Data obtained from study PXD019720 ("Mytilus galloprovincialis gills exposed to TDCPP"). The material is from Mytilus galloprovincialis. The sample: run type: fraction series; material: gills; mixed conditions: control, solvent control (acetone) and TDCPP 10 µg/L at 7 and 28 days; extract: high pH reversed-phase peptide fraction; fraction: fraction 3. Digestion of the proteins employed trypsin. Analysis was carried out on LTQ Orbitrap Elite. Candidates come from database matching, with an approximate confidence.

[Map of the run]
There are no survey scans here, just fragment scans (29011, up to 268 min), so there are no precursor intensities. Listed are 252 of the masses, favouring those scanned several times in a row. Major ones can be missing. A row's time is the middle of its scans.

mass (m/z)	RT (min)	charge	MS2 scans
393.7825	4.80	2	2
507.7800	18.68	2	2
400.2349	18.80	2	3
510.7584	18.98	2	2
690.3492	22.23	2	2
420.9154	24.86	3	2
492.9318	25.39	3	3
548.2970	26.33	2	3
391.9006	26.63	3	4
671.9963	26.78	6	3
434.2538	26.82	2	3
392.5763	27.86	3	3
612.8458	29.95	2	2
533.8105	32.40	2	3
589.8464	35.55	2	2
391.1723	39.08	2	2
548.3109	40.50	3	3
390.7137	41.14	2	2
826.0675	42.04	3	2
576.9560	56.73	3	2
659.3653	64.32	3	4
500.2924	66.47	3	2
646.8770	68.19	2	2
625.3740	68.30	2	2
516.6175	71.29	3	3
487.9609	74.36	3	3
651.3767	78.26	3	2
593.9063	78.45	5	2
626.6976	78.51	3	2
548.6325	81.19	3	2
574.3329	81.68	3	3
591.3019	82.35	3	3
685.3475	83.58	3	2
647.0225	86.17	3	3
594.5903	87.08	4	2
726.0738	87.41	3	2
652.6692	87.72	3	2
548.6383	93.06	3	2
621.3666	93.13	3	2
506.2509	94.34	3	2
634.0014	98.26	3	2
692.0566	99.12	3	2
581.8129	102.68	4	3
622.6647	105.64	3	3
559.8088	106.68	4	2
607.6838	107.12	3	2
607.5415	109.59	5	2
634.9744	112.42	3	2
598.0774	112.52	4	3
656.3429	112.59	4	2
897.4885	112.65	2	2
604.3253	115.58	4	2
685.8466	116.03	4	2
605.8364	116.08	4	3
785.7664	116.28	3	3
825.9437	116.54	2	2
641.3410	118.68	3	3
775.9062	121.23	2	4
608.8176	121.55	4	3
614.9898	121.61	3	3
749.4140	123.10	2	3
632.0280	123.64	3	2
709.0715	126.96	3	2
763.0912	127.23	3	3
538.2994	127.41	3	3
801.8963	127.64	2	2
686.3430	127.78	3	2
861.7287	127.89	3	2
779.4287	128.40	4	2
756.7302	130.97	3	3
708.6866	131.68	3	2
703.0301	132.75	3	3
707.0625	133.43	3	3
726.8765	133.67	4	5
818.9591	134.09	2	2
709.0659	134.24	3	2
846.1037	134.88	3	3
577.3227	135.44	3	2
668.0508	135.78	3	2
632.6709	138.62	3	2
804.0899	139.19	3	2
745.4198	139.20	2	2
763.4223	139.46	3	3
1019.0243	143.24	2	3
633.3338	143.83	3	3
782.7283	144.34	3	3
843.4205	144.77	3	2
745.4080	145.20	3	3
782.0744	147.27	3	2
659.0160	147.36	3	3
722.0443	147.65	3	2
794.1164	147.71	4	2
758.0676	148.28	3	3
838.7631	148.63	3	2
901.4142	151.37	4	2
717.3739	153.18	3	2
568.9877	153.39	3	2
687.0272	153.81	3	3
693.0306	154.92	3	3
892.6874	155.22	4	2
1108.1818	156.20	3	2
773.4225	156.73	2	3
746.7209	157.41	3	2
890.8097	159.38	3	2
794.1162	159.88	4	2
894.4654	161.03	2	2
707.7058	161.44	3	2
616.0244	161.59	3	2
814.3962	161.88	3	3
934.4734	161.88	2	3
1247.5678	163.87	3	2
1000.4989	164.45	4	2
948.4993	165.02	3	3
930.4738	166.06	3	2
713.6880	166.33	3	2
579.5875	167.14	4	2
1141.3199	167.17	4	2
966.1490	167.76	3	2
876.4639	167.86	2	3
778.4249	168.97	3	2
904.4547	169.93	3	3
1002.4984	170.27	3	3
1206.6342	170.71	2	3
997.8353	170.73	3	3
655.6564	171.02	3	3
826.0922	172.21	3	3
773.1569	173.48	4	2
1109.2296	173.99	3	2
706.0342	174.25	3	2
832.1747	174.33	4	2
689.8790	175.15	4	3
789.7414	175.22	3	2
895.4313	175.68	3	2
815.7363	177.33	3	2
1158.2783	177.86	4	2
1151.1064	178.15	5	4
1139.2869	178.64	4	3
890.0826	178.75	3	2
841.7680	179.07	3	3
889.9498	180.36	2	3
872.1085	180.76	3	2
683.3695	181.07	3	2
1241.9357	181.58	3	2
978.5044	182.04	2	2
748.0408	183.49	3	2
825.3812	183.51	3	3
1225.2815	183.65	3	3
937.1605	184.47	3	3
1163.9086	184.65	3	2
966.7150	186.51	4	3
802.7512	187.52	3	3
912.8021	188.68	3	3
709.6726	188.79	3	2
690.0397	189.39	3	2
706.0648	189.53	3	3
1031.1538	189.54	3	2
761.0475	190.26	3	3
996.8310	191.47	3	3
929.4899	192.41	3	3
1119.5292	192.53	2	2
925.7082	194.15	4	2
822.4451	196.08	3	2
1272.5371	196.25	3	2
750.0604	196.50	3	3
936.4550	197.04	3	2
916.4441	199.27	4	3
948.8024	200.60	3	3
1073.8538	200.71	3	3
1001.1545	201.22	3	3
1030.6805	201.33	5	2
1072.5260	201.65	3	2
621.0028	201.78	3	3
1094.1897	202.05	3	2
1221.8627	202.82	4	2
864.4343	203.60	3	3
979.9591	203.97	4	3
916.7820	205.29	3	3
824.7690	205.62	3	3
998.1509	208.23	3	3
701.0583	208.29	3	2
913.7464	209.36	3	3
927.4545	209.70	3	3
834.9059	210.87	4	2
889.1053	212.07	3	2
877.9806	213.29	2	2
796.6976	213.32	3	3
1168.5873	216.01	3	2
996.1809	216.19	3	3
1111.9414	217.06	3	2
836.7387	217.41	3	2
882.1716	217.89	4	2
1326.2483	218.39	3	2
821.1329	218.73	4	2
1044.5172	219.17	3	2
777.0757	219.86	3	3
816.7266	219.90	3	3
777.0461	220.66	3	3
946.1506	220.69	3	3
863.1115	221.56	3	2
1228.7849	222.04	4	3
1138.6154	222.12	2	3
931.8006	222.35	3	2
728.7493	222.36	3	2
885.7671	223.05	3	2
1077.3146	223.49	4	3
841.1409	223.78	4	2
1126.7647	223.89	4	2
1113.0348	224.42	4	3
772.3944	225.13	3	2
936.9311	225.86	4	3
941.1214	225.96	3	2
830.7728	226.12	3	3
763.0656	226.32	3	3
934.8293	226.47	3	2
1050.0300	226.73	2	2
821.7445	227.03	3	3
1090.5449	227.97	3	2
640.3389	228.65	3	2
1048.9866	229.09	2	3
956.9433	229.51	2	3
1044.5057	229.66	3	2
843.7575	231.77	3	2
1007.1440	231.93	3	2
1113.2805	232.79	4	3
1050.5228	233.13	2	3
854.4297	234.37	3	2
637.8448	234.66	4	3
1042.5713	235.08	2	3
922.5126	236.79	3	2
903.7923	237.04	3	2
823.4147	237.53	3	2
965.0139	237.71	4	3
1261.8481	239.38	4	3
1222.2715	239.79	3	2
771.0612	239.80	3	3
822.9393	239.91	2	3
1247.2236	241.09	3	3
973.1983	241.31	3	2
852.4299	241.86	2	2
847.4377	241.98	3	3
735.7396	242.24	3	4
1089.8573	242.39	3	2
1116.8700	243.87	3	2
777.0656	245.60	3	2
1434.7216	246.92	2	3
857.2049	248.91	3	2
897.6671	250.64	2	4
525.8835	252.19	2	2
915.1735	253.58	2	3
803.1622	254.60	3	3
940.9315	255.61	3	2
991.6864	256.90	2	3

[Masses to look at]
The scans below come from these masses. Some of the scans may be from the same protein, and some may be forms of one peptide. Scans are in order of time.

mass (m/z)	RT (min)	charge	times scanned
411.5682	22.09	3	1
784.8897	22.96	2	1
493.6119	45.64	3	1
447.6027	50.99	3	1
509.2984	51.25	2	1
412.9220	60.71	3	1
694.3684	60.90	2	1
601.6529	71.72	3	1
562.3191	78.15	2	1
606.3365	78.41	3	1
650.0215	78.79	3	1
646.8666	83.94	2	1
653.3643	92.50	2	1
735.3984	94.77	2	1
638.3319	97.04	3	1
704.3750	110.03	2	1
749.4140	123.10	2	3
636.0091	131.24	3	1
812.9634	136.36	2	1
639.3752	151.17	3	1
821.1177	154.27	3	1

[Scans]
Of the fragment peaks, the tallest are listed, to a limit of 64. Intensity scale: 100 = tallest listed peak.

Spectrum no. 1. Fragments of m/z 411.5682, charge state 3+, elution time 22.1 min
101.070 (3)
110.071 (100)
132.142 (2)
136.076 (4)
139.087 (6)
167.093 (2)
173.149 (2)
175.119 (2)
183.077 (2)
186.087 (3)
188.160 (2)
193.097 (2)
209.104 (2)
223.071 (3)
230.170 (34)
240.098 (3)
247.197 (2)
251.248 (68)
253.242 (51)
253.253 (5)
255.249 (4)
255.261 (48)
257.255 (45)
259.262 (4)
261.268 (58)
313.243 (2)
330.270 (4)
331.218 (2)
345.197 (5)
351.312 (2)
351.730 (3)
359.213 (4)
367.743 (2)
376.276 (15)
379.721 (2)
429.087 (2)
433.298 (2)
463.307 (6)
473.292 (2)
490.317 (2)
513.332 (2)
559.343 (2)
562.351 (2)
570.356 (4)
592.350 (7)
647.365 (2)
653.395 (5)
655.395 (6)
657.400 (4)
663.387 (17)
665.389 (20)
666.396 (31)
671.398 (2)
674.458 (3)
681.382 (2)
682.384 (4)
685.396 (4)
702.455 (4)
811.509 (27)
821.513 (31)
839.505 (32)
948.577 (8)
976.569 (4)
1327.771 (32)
Assigned peaks: no assignments
Candidates: unidentified

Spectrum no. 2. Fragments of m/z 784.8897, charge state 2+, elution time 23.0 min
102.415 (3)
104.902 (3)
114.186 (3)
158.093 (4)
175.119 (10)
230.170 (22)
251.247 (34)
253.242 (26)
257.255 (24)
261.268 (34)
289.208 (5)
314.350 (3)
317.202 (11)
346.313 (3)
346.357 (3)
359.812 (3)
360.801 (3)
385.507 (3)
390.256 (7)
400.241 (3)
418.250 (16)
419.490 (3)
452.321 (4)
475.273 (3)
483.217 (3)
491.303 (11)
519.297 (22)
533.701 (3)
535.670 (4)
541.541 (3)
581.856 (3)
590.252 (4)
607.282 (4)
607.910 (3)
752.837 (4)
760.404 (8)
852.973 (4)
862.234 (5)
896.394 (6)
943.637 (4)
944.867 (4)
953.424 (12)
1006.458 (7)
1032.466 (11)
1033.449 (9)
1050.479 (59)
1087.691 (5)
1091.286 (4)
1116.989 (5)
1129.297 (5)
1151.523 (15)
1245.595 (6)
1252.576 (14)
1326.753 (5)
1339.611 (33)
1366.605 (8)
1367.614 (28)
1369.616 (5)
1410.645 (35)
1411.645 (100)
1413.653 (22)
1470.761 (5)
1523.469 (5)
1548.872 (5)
Assigned peaks: {"y1 +R": 175.119, "y7": 607.282, "y11": 953.424, "y12 +P": 1050.479, "y13 +T": 1151.523, "y14 +T": 1252.576, "b1 +[TMT6plex]-S": 317.202, "b2 +T": 418.250, "b3 +T": 519.297, "b6 +PGS": 760.404, "y1-NH3": 158.093, "y7-NH3": 590.252, "y12-H2O": 1032.466, "y12-NH3": 1033.449, "b2-H2O": 400.241, "a1": 289.208, "a2": 390.256, "a3": 491.303, "whole tag": 230.170}
Candidates:
- [TMT6plex]-STTPGSTTGSGSGSR - confident
From: eIF4G (A0A140D2S1)

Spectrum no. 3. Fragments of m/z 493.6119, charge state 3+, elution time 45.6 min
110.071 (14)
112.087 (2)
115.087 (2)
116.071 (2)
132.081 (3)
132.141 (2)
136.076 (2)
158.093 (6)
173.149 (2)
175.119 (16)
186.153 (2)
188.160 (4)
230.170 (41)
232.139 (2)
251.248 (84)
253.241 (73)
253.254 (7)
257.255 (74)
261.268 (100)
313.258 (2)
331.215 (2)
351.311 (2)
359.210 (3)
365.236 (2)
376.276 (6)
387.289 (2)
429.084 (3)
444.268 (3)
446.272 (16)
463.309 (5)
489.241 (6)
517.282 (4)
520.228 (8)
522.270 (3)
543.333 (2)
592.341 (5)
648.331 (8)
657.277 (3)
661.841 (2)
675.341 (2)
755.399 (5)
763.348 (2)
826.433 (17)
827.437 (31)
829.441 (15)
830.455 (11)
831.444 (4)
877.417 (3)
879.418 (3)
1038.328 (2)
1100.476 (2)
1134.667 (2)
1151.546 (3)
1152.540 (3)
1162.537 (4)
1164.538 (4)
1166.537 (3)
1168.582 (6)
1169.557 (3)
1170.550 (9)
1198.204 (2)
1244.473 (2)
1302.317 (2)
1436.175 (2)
Assigned peaks: {"y1 +R": 175.119, "y4 +ALS": 446.272, "y6 +SD": 648.331, "b1 +[TMT6plex]-E": 359.210, "b5^2": 517.282, "y1-NH3": 158.093, "a1": 331.215, "imm R-NH3": 112.087, "whole tag": 230.170}
Candidates:
- [TMT6plex]-EK[TMT6plex]DSDALSR - likely
From: DUF4795 domain-containing protein (MGAL_10B048926, A0A8B6G5T3), if the peptide is right

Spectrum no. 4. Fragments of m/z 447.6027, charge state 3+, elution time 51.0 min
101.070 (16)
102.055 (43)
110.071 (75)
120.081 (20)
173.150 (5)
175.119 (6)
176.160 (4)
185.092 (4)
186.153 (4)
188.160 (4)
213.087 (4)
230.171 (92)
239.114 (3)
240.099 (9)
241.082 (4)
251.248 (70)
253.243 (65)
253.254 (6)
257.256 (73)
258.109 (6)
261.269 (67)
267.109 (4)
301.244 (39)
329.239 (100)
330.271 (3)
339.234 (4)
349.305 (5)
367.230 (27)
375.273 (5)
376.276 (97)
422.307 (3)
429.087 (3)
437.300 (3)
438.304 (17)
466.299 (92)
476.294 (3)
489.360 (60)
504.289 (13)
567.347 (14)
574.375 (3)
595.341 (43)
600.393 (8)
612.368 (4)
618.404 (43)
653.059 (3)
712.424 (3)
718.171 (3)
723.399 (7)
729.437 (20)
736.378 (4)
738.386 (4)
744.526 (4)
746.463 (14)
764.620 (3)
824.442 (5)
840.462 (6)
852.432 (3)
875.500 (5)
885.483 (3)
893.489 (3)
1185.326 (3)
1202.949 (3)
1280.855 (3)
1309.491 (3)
Assigned peaks: {"y1 +K[TMT6plex]": 376.276, "y2 +L": 489.360, "y3 +E": 618.404, "y4 +Q": 746.463, "y5 +E": 875.500, "b1 +[TMT6plex]-V": 329.239, "b2 +H": 466.299, "b3 +E": 595.341, "b4 +Q": 723.399, "y3-H2O": 600.393, "y4-NH3": 729.437, "a1": 301.244, "a2": 438.304, "a3": 567.347, "int(HE-CO)": 239.114, "int(EQ-H2O)": 240.099, "int(EQ)": 258.109, "int(HE)": 267.109, "imm Q": 101.070, "imm E": 102.055, "imm H": 110.071, "whole tag": 230.171}
Candidates:
- [TMT6plex]-VHEQELK[TMT6plex] - confident
From: Neurofilament medium polypeptide (Neurofilament 3) (MGAL_10B066059, A0A8B6BJC2)

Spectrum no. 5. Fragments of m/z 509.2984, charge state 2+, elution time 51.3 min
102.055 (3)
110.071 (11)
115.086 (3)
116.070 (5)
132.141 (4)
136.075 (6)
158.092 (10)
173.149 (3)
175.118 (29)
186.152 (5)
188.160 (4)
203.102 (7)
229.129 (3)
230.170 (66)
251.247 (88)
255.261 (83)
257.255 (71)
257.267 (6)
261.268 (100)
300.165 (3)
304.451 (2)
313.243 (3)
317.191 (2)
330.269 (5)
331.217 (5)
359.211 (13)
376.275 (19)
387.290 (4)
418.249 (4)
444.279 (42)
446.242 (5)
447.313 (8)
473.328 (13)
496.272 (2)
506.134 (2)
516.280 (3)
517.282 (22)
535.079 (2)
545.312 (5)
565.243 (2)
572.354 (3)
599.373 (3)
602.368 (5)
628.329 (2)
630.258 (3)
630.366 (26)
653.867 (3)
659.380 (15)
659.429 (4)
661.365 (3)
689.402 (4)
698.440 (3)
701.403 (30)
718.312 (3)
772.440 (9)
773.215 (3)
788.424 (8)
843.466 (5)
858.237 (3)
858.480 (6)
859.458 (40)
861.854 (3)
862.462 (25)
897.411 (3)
Assigned peaks: {"y1 +R": 175.118, "y3 +AA": 317.191, "y6 +ALA": 572.354, "y7 +S": 659.380, "b1 +[TMT6plex]-E": 359.211, "b2 +S": 446.242, "b3 +A": 517.282, "b4 +L": 630.366, "b5 +A": 701.403, "b6 +A": 772.440, "b7 +A": 843.466, "y1-NH3": 158.092, "y2-NH3": 229.129, "y3-NH3": 300.165, "a1": 331.217, "a2": 418.249, "a4": 602.368, "imm E": 102.055, "whole tag": 230.170}
Candidates:
- [TMT6plex]-ESALAAAR - confident
From: eIF4G (A0A140D2S1)

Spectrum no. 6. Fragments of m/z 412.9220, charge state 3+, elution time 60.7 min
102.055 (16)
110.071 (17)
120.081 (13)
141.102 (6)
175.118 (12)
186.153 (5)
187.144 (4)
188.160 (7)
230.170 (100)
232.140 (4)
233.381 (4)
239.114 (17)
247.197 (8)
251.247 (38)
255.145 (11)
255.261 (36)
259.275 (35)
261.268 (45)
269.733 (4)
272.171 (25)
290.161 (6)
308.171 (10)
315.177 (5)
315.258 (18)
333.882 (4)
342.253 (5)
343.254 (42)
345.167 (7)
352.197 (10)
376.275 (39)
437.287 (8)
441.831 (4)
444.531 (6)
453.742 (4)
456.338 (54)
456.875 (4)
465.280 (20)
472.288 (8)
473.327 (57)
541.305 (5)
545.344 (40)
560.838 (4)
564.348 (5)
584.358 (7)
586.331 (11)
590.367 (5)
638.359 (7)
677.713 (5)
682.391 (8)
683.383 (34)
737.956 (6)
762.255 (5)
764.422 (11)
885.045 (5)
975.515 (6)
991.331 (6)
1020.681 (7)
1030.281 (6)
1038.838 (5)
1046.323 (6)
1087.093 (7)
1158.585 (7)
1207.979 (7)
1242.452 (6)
Assigned peaks: {"y1 +K[TMT6plex]": 376.275, "y2 +P": 473.327, "b2 +HT": 239.114, "b3 +L": 352.197, "b4 +I": 465.280, "b5 +V": 564.348, "b7 +AE": 764.422, "y3-H2O": 584.358, "a4": 437.287, "imm E": 102.055, "imm H": 110.071, "whole tag": 230.170}
Candidates:
- HTLIVAEPK[TMT6plex] - confident
From: Dolichyl-diphosphooligosaccharide--protein glycosyltransferase 48 kDa subunit (MGAL_10B064846, A0A8B6EYM9)

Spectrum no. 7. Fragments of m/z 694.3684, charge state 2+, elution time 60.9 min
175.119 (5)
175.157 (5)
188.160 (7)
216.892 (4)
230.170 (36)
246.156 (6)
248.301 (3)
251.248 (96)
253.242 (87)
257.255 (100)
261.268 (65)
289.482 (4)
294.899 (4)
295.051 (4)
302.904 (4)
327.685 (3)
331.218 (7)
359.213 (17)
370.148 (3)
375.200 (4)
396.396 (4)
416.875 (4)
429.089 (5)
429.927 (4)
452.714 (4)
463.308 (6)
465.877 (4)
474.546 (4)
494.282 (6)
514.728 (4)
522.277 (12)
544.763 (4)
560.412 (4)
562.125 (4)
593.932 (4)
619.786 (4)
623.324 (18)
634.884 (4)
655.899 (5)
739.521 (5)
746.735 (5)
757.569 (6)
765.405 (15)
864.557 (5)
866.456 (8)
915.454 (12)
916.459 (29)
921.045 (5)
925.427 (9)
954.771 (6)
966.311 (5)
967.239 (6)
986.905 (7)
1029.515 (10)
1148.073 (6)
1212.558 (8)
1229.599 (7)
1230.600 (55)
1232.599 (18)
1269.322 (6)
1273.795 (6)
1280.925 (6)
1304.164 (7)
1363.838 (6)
Assigned peaks: {"y2 +SK[TMT6plex]": 463.308, "y6": 866.456, "y7 +Y": 1029.515, "b1 +[TMT6plex]-E": 359.213, "b2 +Y": 522.277, "b3 +T": 623.324, "b5 +AA": 765.405, "b6 +C[Carbamidomethyl]": 925.427, "a1": 331.218, "a2": 494.282, "whole tag": 230.170}
Candidates:
- [TMT6plex]-EYTAAC[Carbamidomethyl]SK[TMT6plex] - probable
From: Vacuolar protein sorting-associated protein 28 homolog (MGAL_10B022490, A0A8B6CDX0)

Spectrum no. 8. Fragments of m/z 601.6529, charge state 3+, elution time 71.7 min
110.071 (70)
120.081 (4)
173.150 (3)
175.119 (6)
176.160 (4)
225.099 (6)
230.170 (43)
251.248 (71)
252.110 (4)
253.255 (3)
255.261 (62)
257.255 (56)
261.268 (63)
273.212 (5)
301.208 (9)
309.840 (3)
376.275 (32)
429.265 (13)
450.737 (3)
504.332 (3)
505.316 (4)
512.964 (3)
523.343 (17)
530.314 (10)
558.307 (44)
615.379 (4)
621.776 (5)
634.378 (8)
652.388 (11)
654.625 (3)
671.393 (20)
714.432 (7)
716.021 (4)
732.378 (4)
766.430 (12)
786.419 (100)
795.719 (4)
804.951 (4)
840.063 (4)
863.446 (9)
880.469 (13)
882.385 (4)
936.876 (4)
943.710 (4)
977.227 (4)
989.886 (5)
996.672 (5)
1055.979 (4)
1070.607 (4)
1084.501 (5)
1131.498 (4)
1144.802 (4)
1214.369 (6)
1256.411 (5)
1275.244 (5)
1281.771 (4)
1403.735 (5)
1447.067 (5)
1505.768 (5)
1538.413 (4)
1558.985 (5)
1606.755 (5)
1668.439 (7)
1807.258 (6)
Assigned peaks: {"y1 +K[TMT6plex]": 376.275, "y2 +F": 523.343, "y3 +E": 652.388, "y4 +N": 766.430, "y5 +N": 880.469, "b1 +[TMT6plex]-A": 301.208, "b2 +Q": 429.265, "b3 +E": 558.307, "b4 +I": 671.393, "b5 +D": 786.419, "y3-H2O": 634.378, "y5-NH3": 863.446, "a1": 273.212, "a3": 530.314, "int(HN)": 252.110, "imm H": 110.071, "imm F": 120.081, "whole tag": 230.170}
Candidates:
- [TMT6plex]-AQEIDHNNEFK[TMT6plex] - confident
From: Isovaleryl-CoA dehydrogenase, mitochondrial (MGAL_10B069098, A0A8B6BRE1)

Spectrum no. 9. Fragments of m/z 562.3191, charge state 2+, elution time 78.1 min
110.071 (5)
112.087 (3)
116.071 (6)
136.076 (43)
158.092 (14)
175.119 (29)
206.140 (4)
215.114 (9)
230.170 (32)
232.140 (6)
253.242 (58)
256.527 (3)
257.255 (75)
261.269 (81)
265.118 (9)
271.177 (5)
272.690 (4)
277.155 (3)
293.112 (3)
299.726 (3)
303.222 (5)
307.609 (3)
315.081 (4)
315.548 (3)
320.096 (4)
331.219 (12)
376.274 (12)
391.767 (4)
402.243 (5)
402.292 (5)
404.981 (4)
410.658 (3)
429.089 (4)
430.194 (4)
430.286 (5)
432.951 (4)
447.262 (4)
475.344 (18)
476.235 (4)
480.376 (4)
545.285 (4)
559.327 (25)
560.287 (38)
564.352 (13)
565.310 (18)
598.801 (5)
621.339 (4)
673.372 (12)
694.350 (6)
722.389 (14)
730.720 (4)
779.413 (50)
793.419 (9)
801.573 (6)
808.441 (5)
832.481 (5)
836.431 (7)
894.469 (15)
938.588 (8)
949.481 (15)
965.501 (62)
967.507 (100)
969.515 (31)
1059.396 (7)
Assigned peaks: {"y1 +R": 175.119, "y2 +G": 232.140, "y4 +GI": 402.243, "y5 +Y": 565.310, "y6 +E": 694.350, "y7 +V": 793.419, "b1 +[TMT6plex]-T": 331.219, "b2 +V": 430.286, "b3 +E": 559.327, "b4 +Y": 722.389, "b5 +G": 779.413, "y1-NH3": 158.092, "y2-NH3": 215.114, "a1": 303.222, "a2": 402.292, "imm R-NH3": 112.087, "imm Y": 136.076, "whole tag": 230.170}
Candidates:
- [TMT6plex]-TVEYGIGR - confident
From: Neurofilament medium polypeptide (Neurofilament 3) (MGAL_10B066059, A0A8B6BJC2)

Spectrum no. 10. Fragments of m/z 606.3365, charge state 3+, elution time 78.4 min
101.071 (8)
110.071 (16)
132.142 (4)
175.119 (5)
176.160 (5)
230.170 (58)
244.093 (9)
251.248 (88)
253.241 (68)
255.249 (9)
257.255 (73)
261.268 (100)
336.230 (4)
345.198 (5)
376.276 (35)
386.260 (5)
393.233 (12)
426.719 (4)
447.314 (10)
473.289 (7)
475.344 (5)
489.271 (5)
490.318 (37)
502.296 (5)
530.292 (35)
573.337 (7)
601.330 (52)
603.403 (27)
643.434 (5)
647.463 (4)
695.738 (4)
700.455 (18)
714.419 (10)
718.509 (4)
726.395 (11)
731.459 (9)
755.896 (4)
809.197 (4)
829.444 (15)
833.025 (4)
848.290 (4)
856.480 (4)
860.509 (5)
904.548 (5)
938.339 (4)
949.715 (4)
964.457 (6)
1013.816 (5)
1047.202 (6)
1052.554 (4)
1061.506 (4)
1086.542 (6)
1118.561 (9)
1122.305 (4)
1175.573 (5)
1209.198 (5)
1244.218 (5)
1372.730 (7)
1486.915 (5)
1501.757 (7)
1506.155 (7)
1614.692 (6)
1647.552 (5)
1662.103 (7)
Assigned peaks: {"y1 +K[TMT6plex]": 376.276, "y2 +N": 490.318, "y3 +I": 603.403, "y4 +Q": 731.459, "y5 +E": 860.509, "b1 +[TMT6plex]-Y": 393.233, "b2 +H": 530.292, "b3 +A": 601.330, "b4 +I": 714.419, "b5 +D": 829.444, "b7 +QE": 1086.542, "y2-NH3": 473.289, "a2": 502.296, "a3": 573.337, "imm Q": 101.071, "imm H": 110.071, "whole tag": 230.170}
Candidates:
- [TMT6plex]-YHAIDQEQINK[TMT6plex] - confident
From: Neurofilament medium polypeptide (Neurofilament 3) (MGAL_10B066059, A0A8B6BJC2)

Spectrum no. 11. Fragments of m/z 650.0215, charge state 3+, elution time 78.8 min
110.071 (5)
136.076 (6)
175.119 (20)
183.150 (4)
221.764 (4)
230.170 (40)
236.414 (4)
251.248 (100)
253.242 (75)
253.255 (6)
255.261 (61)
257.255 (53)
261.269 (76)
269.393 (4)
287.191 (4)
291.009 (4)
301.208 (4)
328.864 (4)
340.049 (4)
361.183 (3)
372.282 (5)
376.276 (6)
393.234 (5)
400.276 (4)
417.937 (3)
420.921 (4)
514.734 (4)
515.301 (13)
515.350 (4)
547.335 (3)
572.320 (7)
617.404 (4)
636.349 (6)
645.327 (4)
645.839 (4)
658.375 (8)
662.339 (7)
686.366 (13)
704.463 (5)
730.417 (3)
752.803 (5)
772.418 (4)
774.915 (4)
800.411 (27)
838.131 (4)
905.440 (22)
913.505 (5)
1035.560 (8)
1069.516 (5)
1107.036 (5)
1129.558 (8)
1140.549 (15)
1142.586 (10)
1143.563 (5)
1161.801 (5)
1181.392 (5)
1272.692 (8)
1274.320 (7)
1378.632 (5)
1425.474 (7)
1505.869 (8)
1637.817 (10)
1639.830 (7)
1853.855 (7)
Assigned peaks: {"y1 +R": 175.119, "y4 +TAK[TMT6plex]": 704.463, "y7 +TDD": 1035.560, "b1 +[TMT6plex]-G": 287.191, "b2 +L": 400.276, "b3 +D": 515.301, "b4 +G": 572.320, "b5 +N": 686.366, "b6 +N": 800.411, "b7 +I": 913.505, "b9 +TD": 1129.558, "y2-NH3": 515.350, "a2": 372.282, "a5": 658.375, "a6": 772.418, "whole tag": 230.170}
Candidates:
- [TMT6plex]-GLDGNNITDDTAK[TMT6plex]R - confident
From: AAA+ ATPase domain-containing protein (MGAL_10B046952, A0A8B6BS76)

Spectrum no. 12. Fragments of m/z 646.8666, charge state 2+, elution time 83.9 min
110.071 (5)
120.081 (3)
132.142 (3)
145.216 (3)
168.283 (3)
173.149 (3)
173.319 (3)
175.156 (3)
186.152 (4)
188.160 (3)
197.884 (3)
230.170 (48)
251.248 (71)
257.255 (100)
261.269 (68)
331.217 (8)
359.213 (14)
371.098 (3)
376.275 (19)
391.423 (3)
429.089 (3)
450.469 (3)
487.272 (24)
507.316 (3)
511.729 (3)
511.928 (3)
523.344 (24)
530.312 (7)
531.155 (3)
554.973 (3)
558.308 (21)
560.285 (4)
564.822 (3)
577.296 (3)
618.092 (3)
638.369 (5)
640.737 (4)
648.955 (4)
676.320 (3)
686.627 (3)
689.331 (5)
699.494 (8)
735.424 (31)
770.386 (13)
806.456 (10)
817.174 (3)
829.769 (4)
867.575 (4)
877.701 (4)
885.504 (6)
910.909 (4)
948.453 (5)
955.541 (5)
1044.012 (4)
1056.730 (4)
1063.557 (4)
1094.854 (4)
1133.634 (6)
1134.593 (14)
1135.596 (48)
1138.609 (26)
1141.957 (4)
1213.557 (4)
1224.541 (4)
Assigned peaks: {"y1 +K[TMT6plex]": 376.275, "y2 +F": 523.344, "y3 +D": 638.369, "y4 +P": 735.424, "y5 +A": 806.456, "b1 +[TMT6plex]-E": 359.213, "b2 +Q": 487.272, "b3 +A": 558.308, "b5 +PD": 770.386, "a1": 331.217, "a3": 530.312, "imm F": 120.081, "whole tag": 230.170}
Candidates:
- [TMT6plex]-EQAPDFK[TMT6plex] - confident
From: Uncharacterized protein (MGAL_10B060904, A0A8B6ECQ5)

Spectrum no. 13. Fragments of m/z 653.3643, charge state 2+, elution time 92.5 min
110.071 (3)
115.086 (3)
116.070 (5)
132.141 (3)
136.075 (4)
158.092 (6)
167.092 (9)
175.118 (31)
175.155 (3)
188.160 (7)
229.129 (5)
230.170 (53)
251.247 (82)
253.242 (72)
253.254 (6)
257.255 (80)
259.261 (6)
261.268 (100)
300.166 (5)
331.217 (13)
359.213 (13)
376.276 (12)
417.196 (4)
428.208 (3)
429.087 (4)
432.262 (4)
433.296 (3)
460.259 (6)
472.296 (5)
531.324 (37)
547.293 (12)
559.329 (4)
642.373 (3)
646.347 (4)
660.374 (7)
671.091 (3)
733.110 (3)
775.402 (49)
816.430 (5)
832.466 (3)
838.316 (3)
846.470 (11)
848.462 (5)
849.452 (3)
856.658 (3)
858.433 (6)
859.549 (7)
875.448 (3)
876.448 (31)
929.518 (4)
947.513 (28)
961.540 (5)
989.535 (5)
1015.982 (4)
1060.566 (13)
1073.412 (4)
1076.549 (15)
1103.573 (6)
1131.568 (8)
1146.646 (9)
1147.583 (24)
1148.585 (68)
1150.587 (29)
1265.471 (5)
Assigned peaks: {"y1 +R": 175.118, "y5": 531.324, "y6 +D": 646.347, "y8 +SL": 846.470, "y9 +T": 947.513, "b1 +[TMT6plex]-E": 359.213, "b2 +T": 460.259, "b3 +S": 547.293, "b4 +L": 660.374, "b5 +D": 775.402, "b6 +T": 876.448, "b7 +L": 989.535, "b8 +A": 1060.566, "y1-NH3": 158.092, "y2-NH3": 229.129, "y3-NH3": 300.166, "b6-H2O": 858.433, "a1": 331.217, "a2": 432.262, "a7": 961.540, "int(TSLD)": 417.196, "whole tag": 230.170}
Candidates:
- [TMT6plex]-ETSLDTLAAR - confident
From: Uncharacterized protein (MGAL_10B092265B, A0A8B6EPN5)

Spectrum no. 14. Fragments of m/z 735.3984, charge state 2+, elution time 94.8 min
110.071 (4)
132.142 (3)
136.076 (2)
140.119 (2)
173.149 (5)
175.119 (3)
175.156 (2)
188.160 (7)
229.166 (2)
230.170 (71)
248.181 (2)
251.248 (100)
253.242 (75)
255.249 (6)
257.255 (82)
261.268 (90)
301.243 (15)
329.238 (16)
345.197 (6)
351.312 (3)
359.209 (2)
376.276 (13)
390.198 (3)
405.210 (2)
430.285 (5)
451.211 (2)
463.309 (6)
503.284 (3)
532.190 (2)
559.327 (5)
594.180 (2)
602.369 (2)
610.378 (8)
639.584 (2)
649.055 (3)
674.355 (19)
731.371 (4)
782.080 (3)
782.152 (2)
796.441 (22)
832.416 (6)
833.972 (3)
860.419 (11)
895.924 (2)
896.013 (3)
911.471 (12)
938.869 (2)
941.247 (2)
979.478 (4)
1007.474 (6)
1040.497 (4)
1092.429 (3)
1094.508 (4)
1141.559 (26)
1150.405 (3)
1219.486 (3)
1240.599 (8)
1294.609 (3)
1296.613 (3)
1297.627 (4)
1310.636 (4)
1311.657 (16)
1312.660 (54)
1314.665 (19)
Assigned peaks: {"y1 +K[TMT6plex]": 376.276, "y2 +S": 463.309, "y3 +F": 610.378, "y5 +GE": 796.441, "y6 +D": 911.471, "y7 +E": 1040.497, "y8 +T": 1141.559, "b1 +[TMT6plex]-V": 329.238, "b2 +T": 430.285, "b3 +E": 559.327, "b4 +D": 674.355, "b5 +G": 731.371, "b6 +E": 860.419, "b7 +F": 1007.474, "b8 +S": 1094.508, "a1": 301.243, "whole tag": 230.170}
Candidates:
- [TMT6plex]-VTEDGEFSK[TMT6plex] - confident
From: long-chain-fatty-acid--CoA ligase (MGAL_10B058556, A0A8B6EWM2)

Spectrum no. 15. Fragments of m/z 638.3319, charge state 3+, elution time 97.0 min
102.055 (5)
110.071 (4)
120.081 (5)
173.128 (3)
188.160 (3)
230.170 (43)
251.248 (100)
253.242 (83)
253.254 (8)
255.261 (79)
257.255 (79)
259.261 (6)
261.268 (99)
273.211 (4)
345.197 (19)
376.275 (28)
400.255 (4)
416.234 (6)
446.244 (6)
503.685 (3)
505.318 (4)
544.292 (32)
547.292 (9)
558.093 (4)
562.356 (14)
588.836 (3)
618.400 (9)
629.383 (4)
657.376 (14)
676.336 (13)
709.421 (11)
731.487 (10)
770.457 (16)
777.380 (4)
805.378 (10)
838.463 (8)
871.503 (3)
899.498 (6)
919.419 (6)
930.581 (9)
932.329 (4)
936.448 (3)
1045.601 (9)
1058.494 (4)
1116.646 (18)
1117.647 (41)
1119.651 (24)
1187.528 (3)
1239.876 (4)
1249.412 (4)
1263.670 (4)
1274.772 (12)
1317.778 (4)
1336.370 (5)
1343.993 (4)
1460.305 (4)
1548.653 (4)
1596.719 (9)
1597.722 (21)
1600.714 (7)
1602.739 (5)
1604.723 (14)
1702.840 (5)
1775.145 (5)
Assigned peaks: {"y1 +K[TMT6plex]": 376.275, "y2 +W": 562.356, "y3 +F": 709.421, "y4 +E": 838.463, "b1 +[TMT6plex]-D": 345.197, "b2 +T": 446.244, "b3 +T": 547.292, "b4 +E": 676.336, "b5 +E": 805.378, "b6 +N": 919.419, "b7-NH3": 1058.494, "b8-NH3": 1187.528, "a5": 777.380, "imm E": 102.055, "imm F": 120.081, "whole tag": 230.170}
Candidates:
- [TMT6plex]-DTTEENREFWK[TMT6plex] - probable
From: Neurofilament medium polypeptide (Neurofilament 3) (MGAL_10B066059, A0A8B6BJC2)

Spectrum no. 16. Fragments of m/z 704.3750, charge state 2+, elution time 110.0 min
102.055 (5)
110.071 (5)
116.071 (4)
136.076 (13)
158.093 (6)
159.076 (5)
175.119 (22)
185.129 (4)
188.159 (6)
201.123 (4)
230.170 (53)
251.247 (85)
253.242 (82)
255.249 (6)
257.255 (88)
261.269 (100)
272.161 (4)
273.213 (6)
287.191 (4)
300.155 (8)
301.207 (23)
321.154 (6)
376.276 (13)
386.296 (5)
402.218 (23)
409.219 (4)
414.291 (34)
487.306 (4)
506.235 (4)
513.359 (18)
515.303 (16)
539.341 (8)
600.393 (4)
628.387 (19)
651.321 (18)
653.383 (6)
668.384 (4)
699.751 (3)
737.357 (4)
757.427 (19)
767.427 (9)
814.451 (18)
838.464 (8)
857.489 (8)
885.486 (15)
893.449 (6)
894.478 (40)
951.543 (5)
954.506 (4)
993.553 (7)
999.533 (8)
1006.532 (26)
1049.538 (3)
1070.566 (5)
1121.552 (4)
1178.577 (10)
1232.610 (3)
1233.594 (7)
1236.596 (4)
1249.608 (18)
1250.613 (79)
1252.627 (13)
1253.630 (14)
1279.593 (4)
Assigned peaks: {"y1 +R": 175.119, "y3 +AY": 409.219, "y6 +GAN": 651.321, "y8 +LE": 893.449, "y9 +L": 1006.532, "y10 +D": 1121.552, "b1 +[TMT6plex]-G": 287.191, "b2 +D": 402.218, "b3 +L": 515.303, "b4 +L": 628.387, "b5 +E": 757.427, "b6 +G": 814.451, "b7 +A": 885.486, "b8 +N": 999.533, "b9 +A": 1070.566, "y1-NH3": 158.093, "y2-NH3": 321.154, "y4-NH3": 506.235, "a3": 487.306, "a4": 600.393, "a7": 857.489, "int(LEG)": 300.155, "imm E": 102.055, "imm Y": 136.076, "whole tag": 230.170}
Candidates:
- [TMT6plex]-GDLLEGANAYR - confident
From: Ubiquitin carboxyl-terminal hydrolase 9/24 (MGAL_10B029378, A0A8B6BZS0)

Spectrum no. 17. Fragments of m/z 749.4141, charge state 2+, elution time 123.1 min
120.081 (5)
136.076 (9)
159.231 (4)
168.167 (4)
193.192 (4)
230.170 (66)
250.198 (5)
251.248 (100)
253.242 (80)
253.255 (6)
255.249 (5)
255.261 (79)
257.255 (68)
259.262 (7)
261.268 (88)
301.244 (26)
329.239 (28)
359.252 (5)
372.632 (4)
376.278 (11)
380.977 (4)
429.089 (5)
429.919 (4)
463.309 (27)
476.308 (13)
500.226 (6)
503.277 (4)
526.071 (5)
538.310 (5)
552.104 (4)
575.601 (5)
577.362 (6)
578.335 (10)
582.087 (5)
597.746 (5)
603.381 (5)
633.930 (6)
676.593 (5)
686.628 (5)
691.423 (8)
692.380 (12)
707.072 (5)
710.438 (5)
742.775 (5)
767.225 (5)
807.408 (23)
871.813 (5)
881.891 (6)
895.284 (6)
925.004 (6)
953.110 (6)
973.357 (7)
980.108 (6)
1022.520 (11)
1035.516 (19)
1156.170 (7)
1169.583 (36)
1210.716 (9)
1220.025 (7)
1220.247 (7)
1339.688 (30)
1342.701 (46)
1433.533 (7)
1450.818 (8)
Assigned peaks: {"y1 +K[TMT6plex]": 376.278, "y2 +S": 463.309, "y3 +D": 578.335, "y4 +I": 691.423, "y7 +TDD": 1022.520, "y8 +F": 1169.583, "b1 +[TMT6plex]-V": 329.239, "b2 +F": 476.308, "b3 +T": 577.362, "b4 +D": 692.380, "b5 +D": 807.408, "b7 +ID": 1035.516, "y1-NH3": 359.252, "a1": 301.244, "imm F": 120.081, "whole tag": 230.170}
Candidates:
- [TMT6plex]-VFTDDIDSK[TMT6plex] - confident
From: DUF4795 domain-containing protein (MGAL_10B048926, A0A8B6G5T3)

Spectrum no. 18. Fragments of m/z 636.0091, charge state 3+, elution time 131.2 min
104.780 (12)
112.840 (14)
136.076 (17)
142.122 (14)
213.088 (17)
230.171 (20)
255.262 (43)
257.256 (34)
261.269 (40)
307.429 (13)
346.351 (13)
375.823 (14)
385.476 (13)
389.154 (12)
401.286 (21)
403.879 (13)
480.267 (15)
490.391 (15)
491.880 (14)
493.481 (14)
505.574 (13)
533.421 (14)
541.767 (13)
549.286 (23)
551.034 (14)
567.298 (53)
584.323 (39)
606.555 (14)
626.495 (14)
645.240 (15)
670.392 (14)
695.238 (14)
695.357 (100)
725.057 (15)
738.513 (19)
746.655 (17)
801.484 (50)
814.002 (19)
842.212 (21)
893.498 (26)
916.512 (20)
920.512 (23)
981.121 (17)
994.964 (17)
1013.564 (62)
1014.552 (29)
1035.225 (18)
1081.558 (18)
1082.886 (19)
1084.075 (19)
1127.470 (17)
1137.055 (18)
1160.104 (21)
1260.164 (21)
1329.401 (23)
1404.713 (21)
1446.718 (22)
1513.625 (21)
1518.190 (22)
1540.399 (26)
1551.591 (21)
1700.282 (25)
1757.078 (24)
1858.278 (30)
Assigned peaks: {"y3 +IIR": 401.286, "y7": 801.484, "y8 +D": 916.512, "y9 +P": 1013.564, "b2 +[TMT6plex]-YS": 480.267, "b3 +S": 567.298, "b4 +Q": 695.357, "y6-H2O": 670.392, "b3-H2O": 549.286, "imm Y": 136.076, "whole tag": 230.171}
Candidates:
- [TMT6plex]-YSSQPTPDITGEIIR - confident
From: Limbic system-associated membrane protein (MGAL_10B066282, A0A8B6F200)

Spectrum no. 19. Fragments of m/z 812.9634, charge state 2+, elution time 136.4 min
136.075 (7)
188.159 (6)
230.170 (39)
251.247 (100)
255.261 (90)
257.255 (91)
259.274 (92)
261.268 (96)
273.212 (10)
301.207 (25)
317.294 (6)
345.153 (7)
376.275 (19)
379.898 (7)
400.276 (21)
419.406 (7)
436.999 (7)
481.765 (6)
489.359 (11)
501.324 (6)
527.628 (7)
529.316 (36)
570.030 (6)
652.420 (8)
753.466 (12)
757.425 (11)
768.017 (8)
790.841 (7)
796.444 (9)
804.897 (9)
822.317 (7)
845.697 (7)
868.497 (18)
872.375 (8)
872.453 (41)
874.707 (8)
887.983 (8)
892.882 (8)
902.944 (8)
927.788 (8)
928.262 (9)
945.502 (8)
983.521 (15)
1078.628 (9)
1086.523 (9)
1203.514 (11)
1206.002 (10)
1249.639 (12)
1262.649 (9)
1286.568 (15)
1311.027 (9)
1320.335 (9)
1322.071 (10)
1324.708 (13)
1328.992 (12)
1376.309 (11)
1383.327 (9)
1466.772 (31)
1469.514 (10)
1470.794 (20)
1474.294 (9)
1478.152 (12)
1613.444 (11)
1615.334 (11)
Assigned peaks: {"y1 +K[TMT6plex]": 376.275, "y2 +L": 489.359, "y3 +Y": 652.420, "y4 +T": 753.466, "y5 +D": 868.497, "y6 +D": 983.521, "y9 +VEL": 1324.708, "b1 +[TMT6plex]-A": 301.207, "b2 +V": 400.276, "b3 +E": 529.316, "b5 +LD": 757.425, "b6 +D": 872.453, "b9 +TYL": 1249.639, "a1": 273.212, "a3": 501.324, "imm Y": 136.075, "whole tag": 230.170}
Candidates:
- [TMT6plex]-AVELDDTYLK[TMT6plex] - confident
From: DnaJ homolog subfamily C member 7 (MGAL_10B065994, A0A8B6FTQ0)

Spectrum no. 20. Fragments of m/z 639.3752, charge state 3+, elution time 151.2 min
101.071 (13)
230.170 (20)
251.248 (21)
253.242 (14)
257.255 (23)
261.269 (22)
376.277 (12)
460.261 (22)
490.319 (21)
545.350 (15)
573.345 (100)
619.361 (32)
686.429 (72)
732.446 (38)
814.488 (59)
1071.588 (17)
Assigned peaks: {"y1 +K[TMT6plex]": 376.277, "y2 +N": 490.319, "y3 +E": 619.361, "y4 +L": 732.446, "b2 +[TMT6plex]-ET": 460.261, "b3 +I": 573.345, "b4 +I": 686.429, "b5 +Q": 814.488, "b7 +QE": 1071.588, "a3": 545.350, "imm Q": 101.071, "whole tag": 230.170}
Candidates:
- [TMT6plex]-ETIIQQEILENK[TMT6plex] - confident
From: A-kinase anchor protein 2 C-terminal domain-containing protein (MGAL_10B064131, A0A8B6H5M6)

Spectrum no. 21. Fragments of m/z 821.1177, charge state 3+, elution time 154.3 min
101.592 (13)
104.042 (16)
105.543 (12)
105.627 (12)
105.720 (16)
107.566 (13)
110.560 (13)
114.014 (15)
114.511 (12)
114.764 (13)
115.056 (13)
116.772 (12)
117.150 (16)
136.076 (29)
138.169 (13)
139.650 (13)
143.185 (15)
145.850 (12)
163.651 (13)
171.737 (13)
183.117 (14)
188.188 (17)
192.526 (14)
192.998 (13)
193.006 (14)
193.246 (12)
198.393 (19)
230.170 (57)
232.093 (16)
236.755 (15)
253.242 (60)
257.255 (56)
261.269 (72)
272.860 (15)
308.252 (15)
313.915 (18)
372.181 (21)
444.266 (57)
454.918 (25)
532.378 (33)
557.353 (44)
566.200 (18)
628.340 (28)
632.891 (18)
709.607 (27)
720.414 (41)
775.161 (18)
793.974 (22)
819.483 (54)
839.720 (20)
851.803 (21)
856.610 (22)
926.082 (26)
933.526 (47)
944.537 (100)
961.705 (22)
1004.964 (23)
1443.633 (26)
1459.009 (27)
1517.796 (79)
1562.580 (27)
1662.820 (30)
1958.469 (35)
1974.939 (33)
Assigned peaks: {"y2 +K[TMT6plex]R": 532.378, "y6": 944.537, "b2 +[TMT6plex]-VD": 444.266, "b3 +L": 557.353, "b4 +Y": 720.414, "b5 +V": 819.483, "b6 +N": 933.526, "b11": 1517.796, "imm Y": 136.076, "whole tag": 230.170}
Candidates:
- [TMT6plex]-VDLYVNNELLDPAEDK[TMT6plex]R - probable
From: Ubiquitin carboxyl-terminal hydrolase 9/24 (MGAL_10B029378, A0A8B6BZS0)

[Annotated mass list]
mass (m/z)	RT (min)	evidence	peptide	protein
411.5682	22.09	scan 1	unassigned	-
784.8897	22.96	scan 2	[TMT6plex]-STTPGSTTGSGSGSR	eIF4G (A0A140D2S1)
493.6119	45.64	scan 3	[TMT6plex]-EK[TMT6plex]DSDALSR (uncertain)	DUF4795 domain-containing protein (A0A8B6G5T3), if the peptide is right
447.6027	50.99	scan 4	[TMT6plex]-VHEQELK[TMT6plex]	Neurofilament medium polypeptide (Neurofilament 3) (A0A8B6BJC2)
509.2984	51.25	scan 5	[TMT6plex]-ESALAAAR	eIF4G (A0A140D2S1)
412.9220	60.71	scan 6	HTLIVAEPK[TMT6plex]	Dolichyl-diphosphooligosaccharide--protein glycosyltransferase 48 kDa subunit (A0A8B6EYM9)
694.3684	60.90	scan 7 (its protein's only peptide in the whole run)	[TMT6plex]-EYTAAC[Carbamidomethyl]SK[TMT6plex]	Vacuolar protein sorting-associated protein 28 homolog (A0A8B6CDX0) (rests on one peptide)
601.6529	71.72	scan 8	[TMT6plex]-AQEIDHNNEFK[TMT6plex]	Isovaleryl-CoA dehydrogenase, mitochondrial (A0A8B6BRE1)
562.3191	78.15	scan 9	[TMT6plex]-TVEYGIGR	Neurofilament medium polypeptide (Neurofilament 3) (A0A8B6BJC2)
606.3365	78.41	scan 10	[TMT6plex]-YHAIDQEQINK[TMT6plex]	Neurofilament medium polypeptide (Neurofilament 3) (A0A8B6BJC2)
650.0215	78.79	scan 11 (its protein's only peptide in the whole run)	[TMT6plex]-GLDGNNITDDTAK[TMT6plex]R	AAA+ ATPase domain-containing protein (A0A8B6BS76) (rests on one peptide)
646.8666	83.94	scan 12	[TMT6plex]-EQAPDFK[TMT6plex]	Uncharacterized protein (A0A8B6ECQ5)
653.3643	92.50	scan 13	[TMT6plex]-ETSLDTLAAR	Uncharacterized protein (A0A8B6EPN5)
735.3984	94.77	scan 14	[TMT6plex]-VTEDGEFSK[TMT6plex]	long-chain-fatty-acid--CoA ligase (A0A8B6EWM2)
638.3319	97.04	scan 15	[TMT6plex]-DTTEENREFWK[TMT6plex]	Neurofilament medium polypeptide (Neurofilament 3) (A0A8B6BJC2)
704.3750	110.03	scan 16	[TMT6plex]-GDLLEGANAYR	Ubiquitin carboxyl-terminal hydrolase 9/24 (A0A8B6BZS0)
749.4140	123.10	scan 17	[TMT6plex]-VFTDDIDSK[TMT6plex]	DUF4795 domain-containing protein (A0A8B6G5T3)
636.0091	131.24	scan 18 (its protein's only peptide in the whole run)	[TMT6plex]-YSSQPTPDITGEIIR	Limbic system-associated membrane protein (A0A8B6F200) (rests on one peptide)
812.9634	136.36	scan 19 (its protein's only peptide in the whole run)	[TMT6plex]-AVELDDTYLK[TMT6plex]	DnaJ homolog subfamily C member 7 (A0A8B6FTQ0) (rests on one peptide)
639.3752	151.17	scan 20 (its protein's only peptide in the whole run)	[TMT6plex]-ETIIQQEILENK[TMT6plex]	A-kinase anchor protein 2 C-terminal domain-containing protein (A0A8B6H5M6) (rests on one peptide)
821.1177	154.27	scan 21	[TMT6plex]-VDLYVNNELLDPAEDK[TMT6plex]R	Ubiquitin carboxyl-terminal hydrolase 9/24 (A0A8B6BZS0)

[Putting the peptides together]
- Scans 2 and 5: 2 peptides of eIF4G (A0A140D2S1). These scans cover residues 300-314 and 1261-1268 of its 1672 residues.
- Scans 4, 9, 10 and 15: 4 peptides of Neurofilament medium polypeptide (Neurofilament 3) (MGAL_10B066059, A0A8B6BJC2). These scans cover residues 70-77, 202-212, 286-292 and 301-311 of its 706 residues.
- Scans 16 and 21: 2 peptides of Ubiquitin carboxyl-terminal hydrolase 9/24 (MGAL_10B029378, A0A8B6BZS0). These scans cover residues 936-952 and 1382-1392 of its 2217 residues.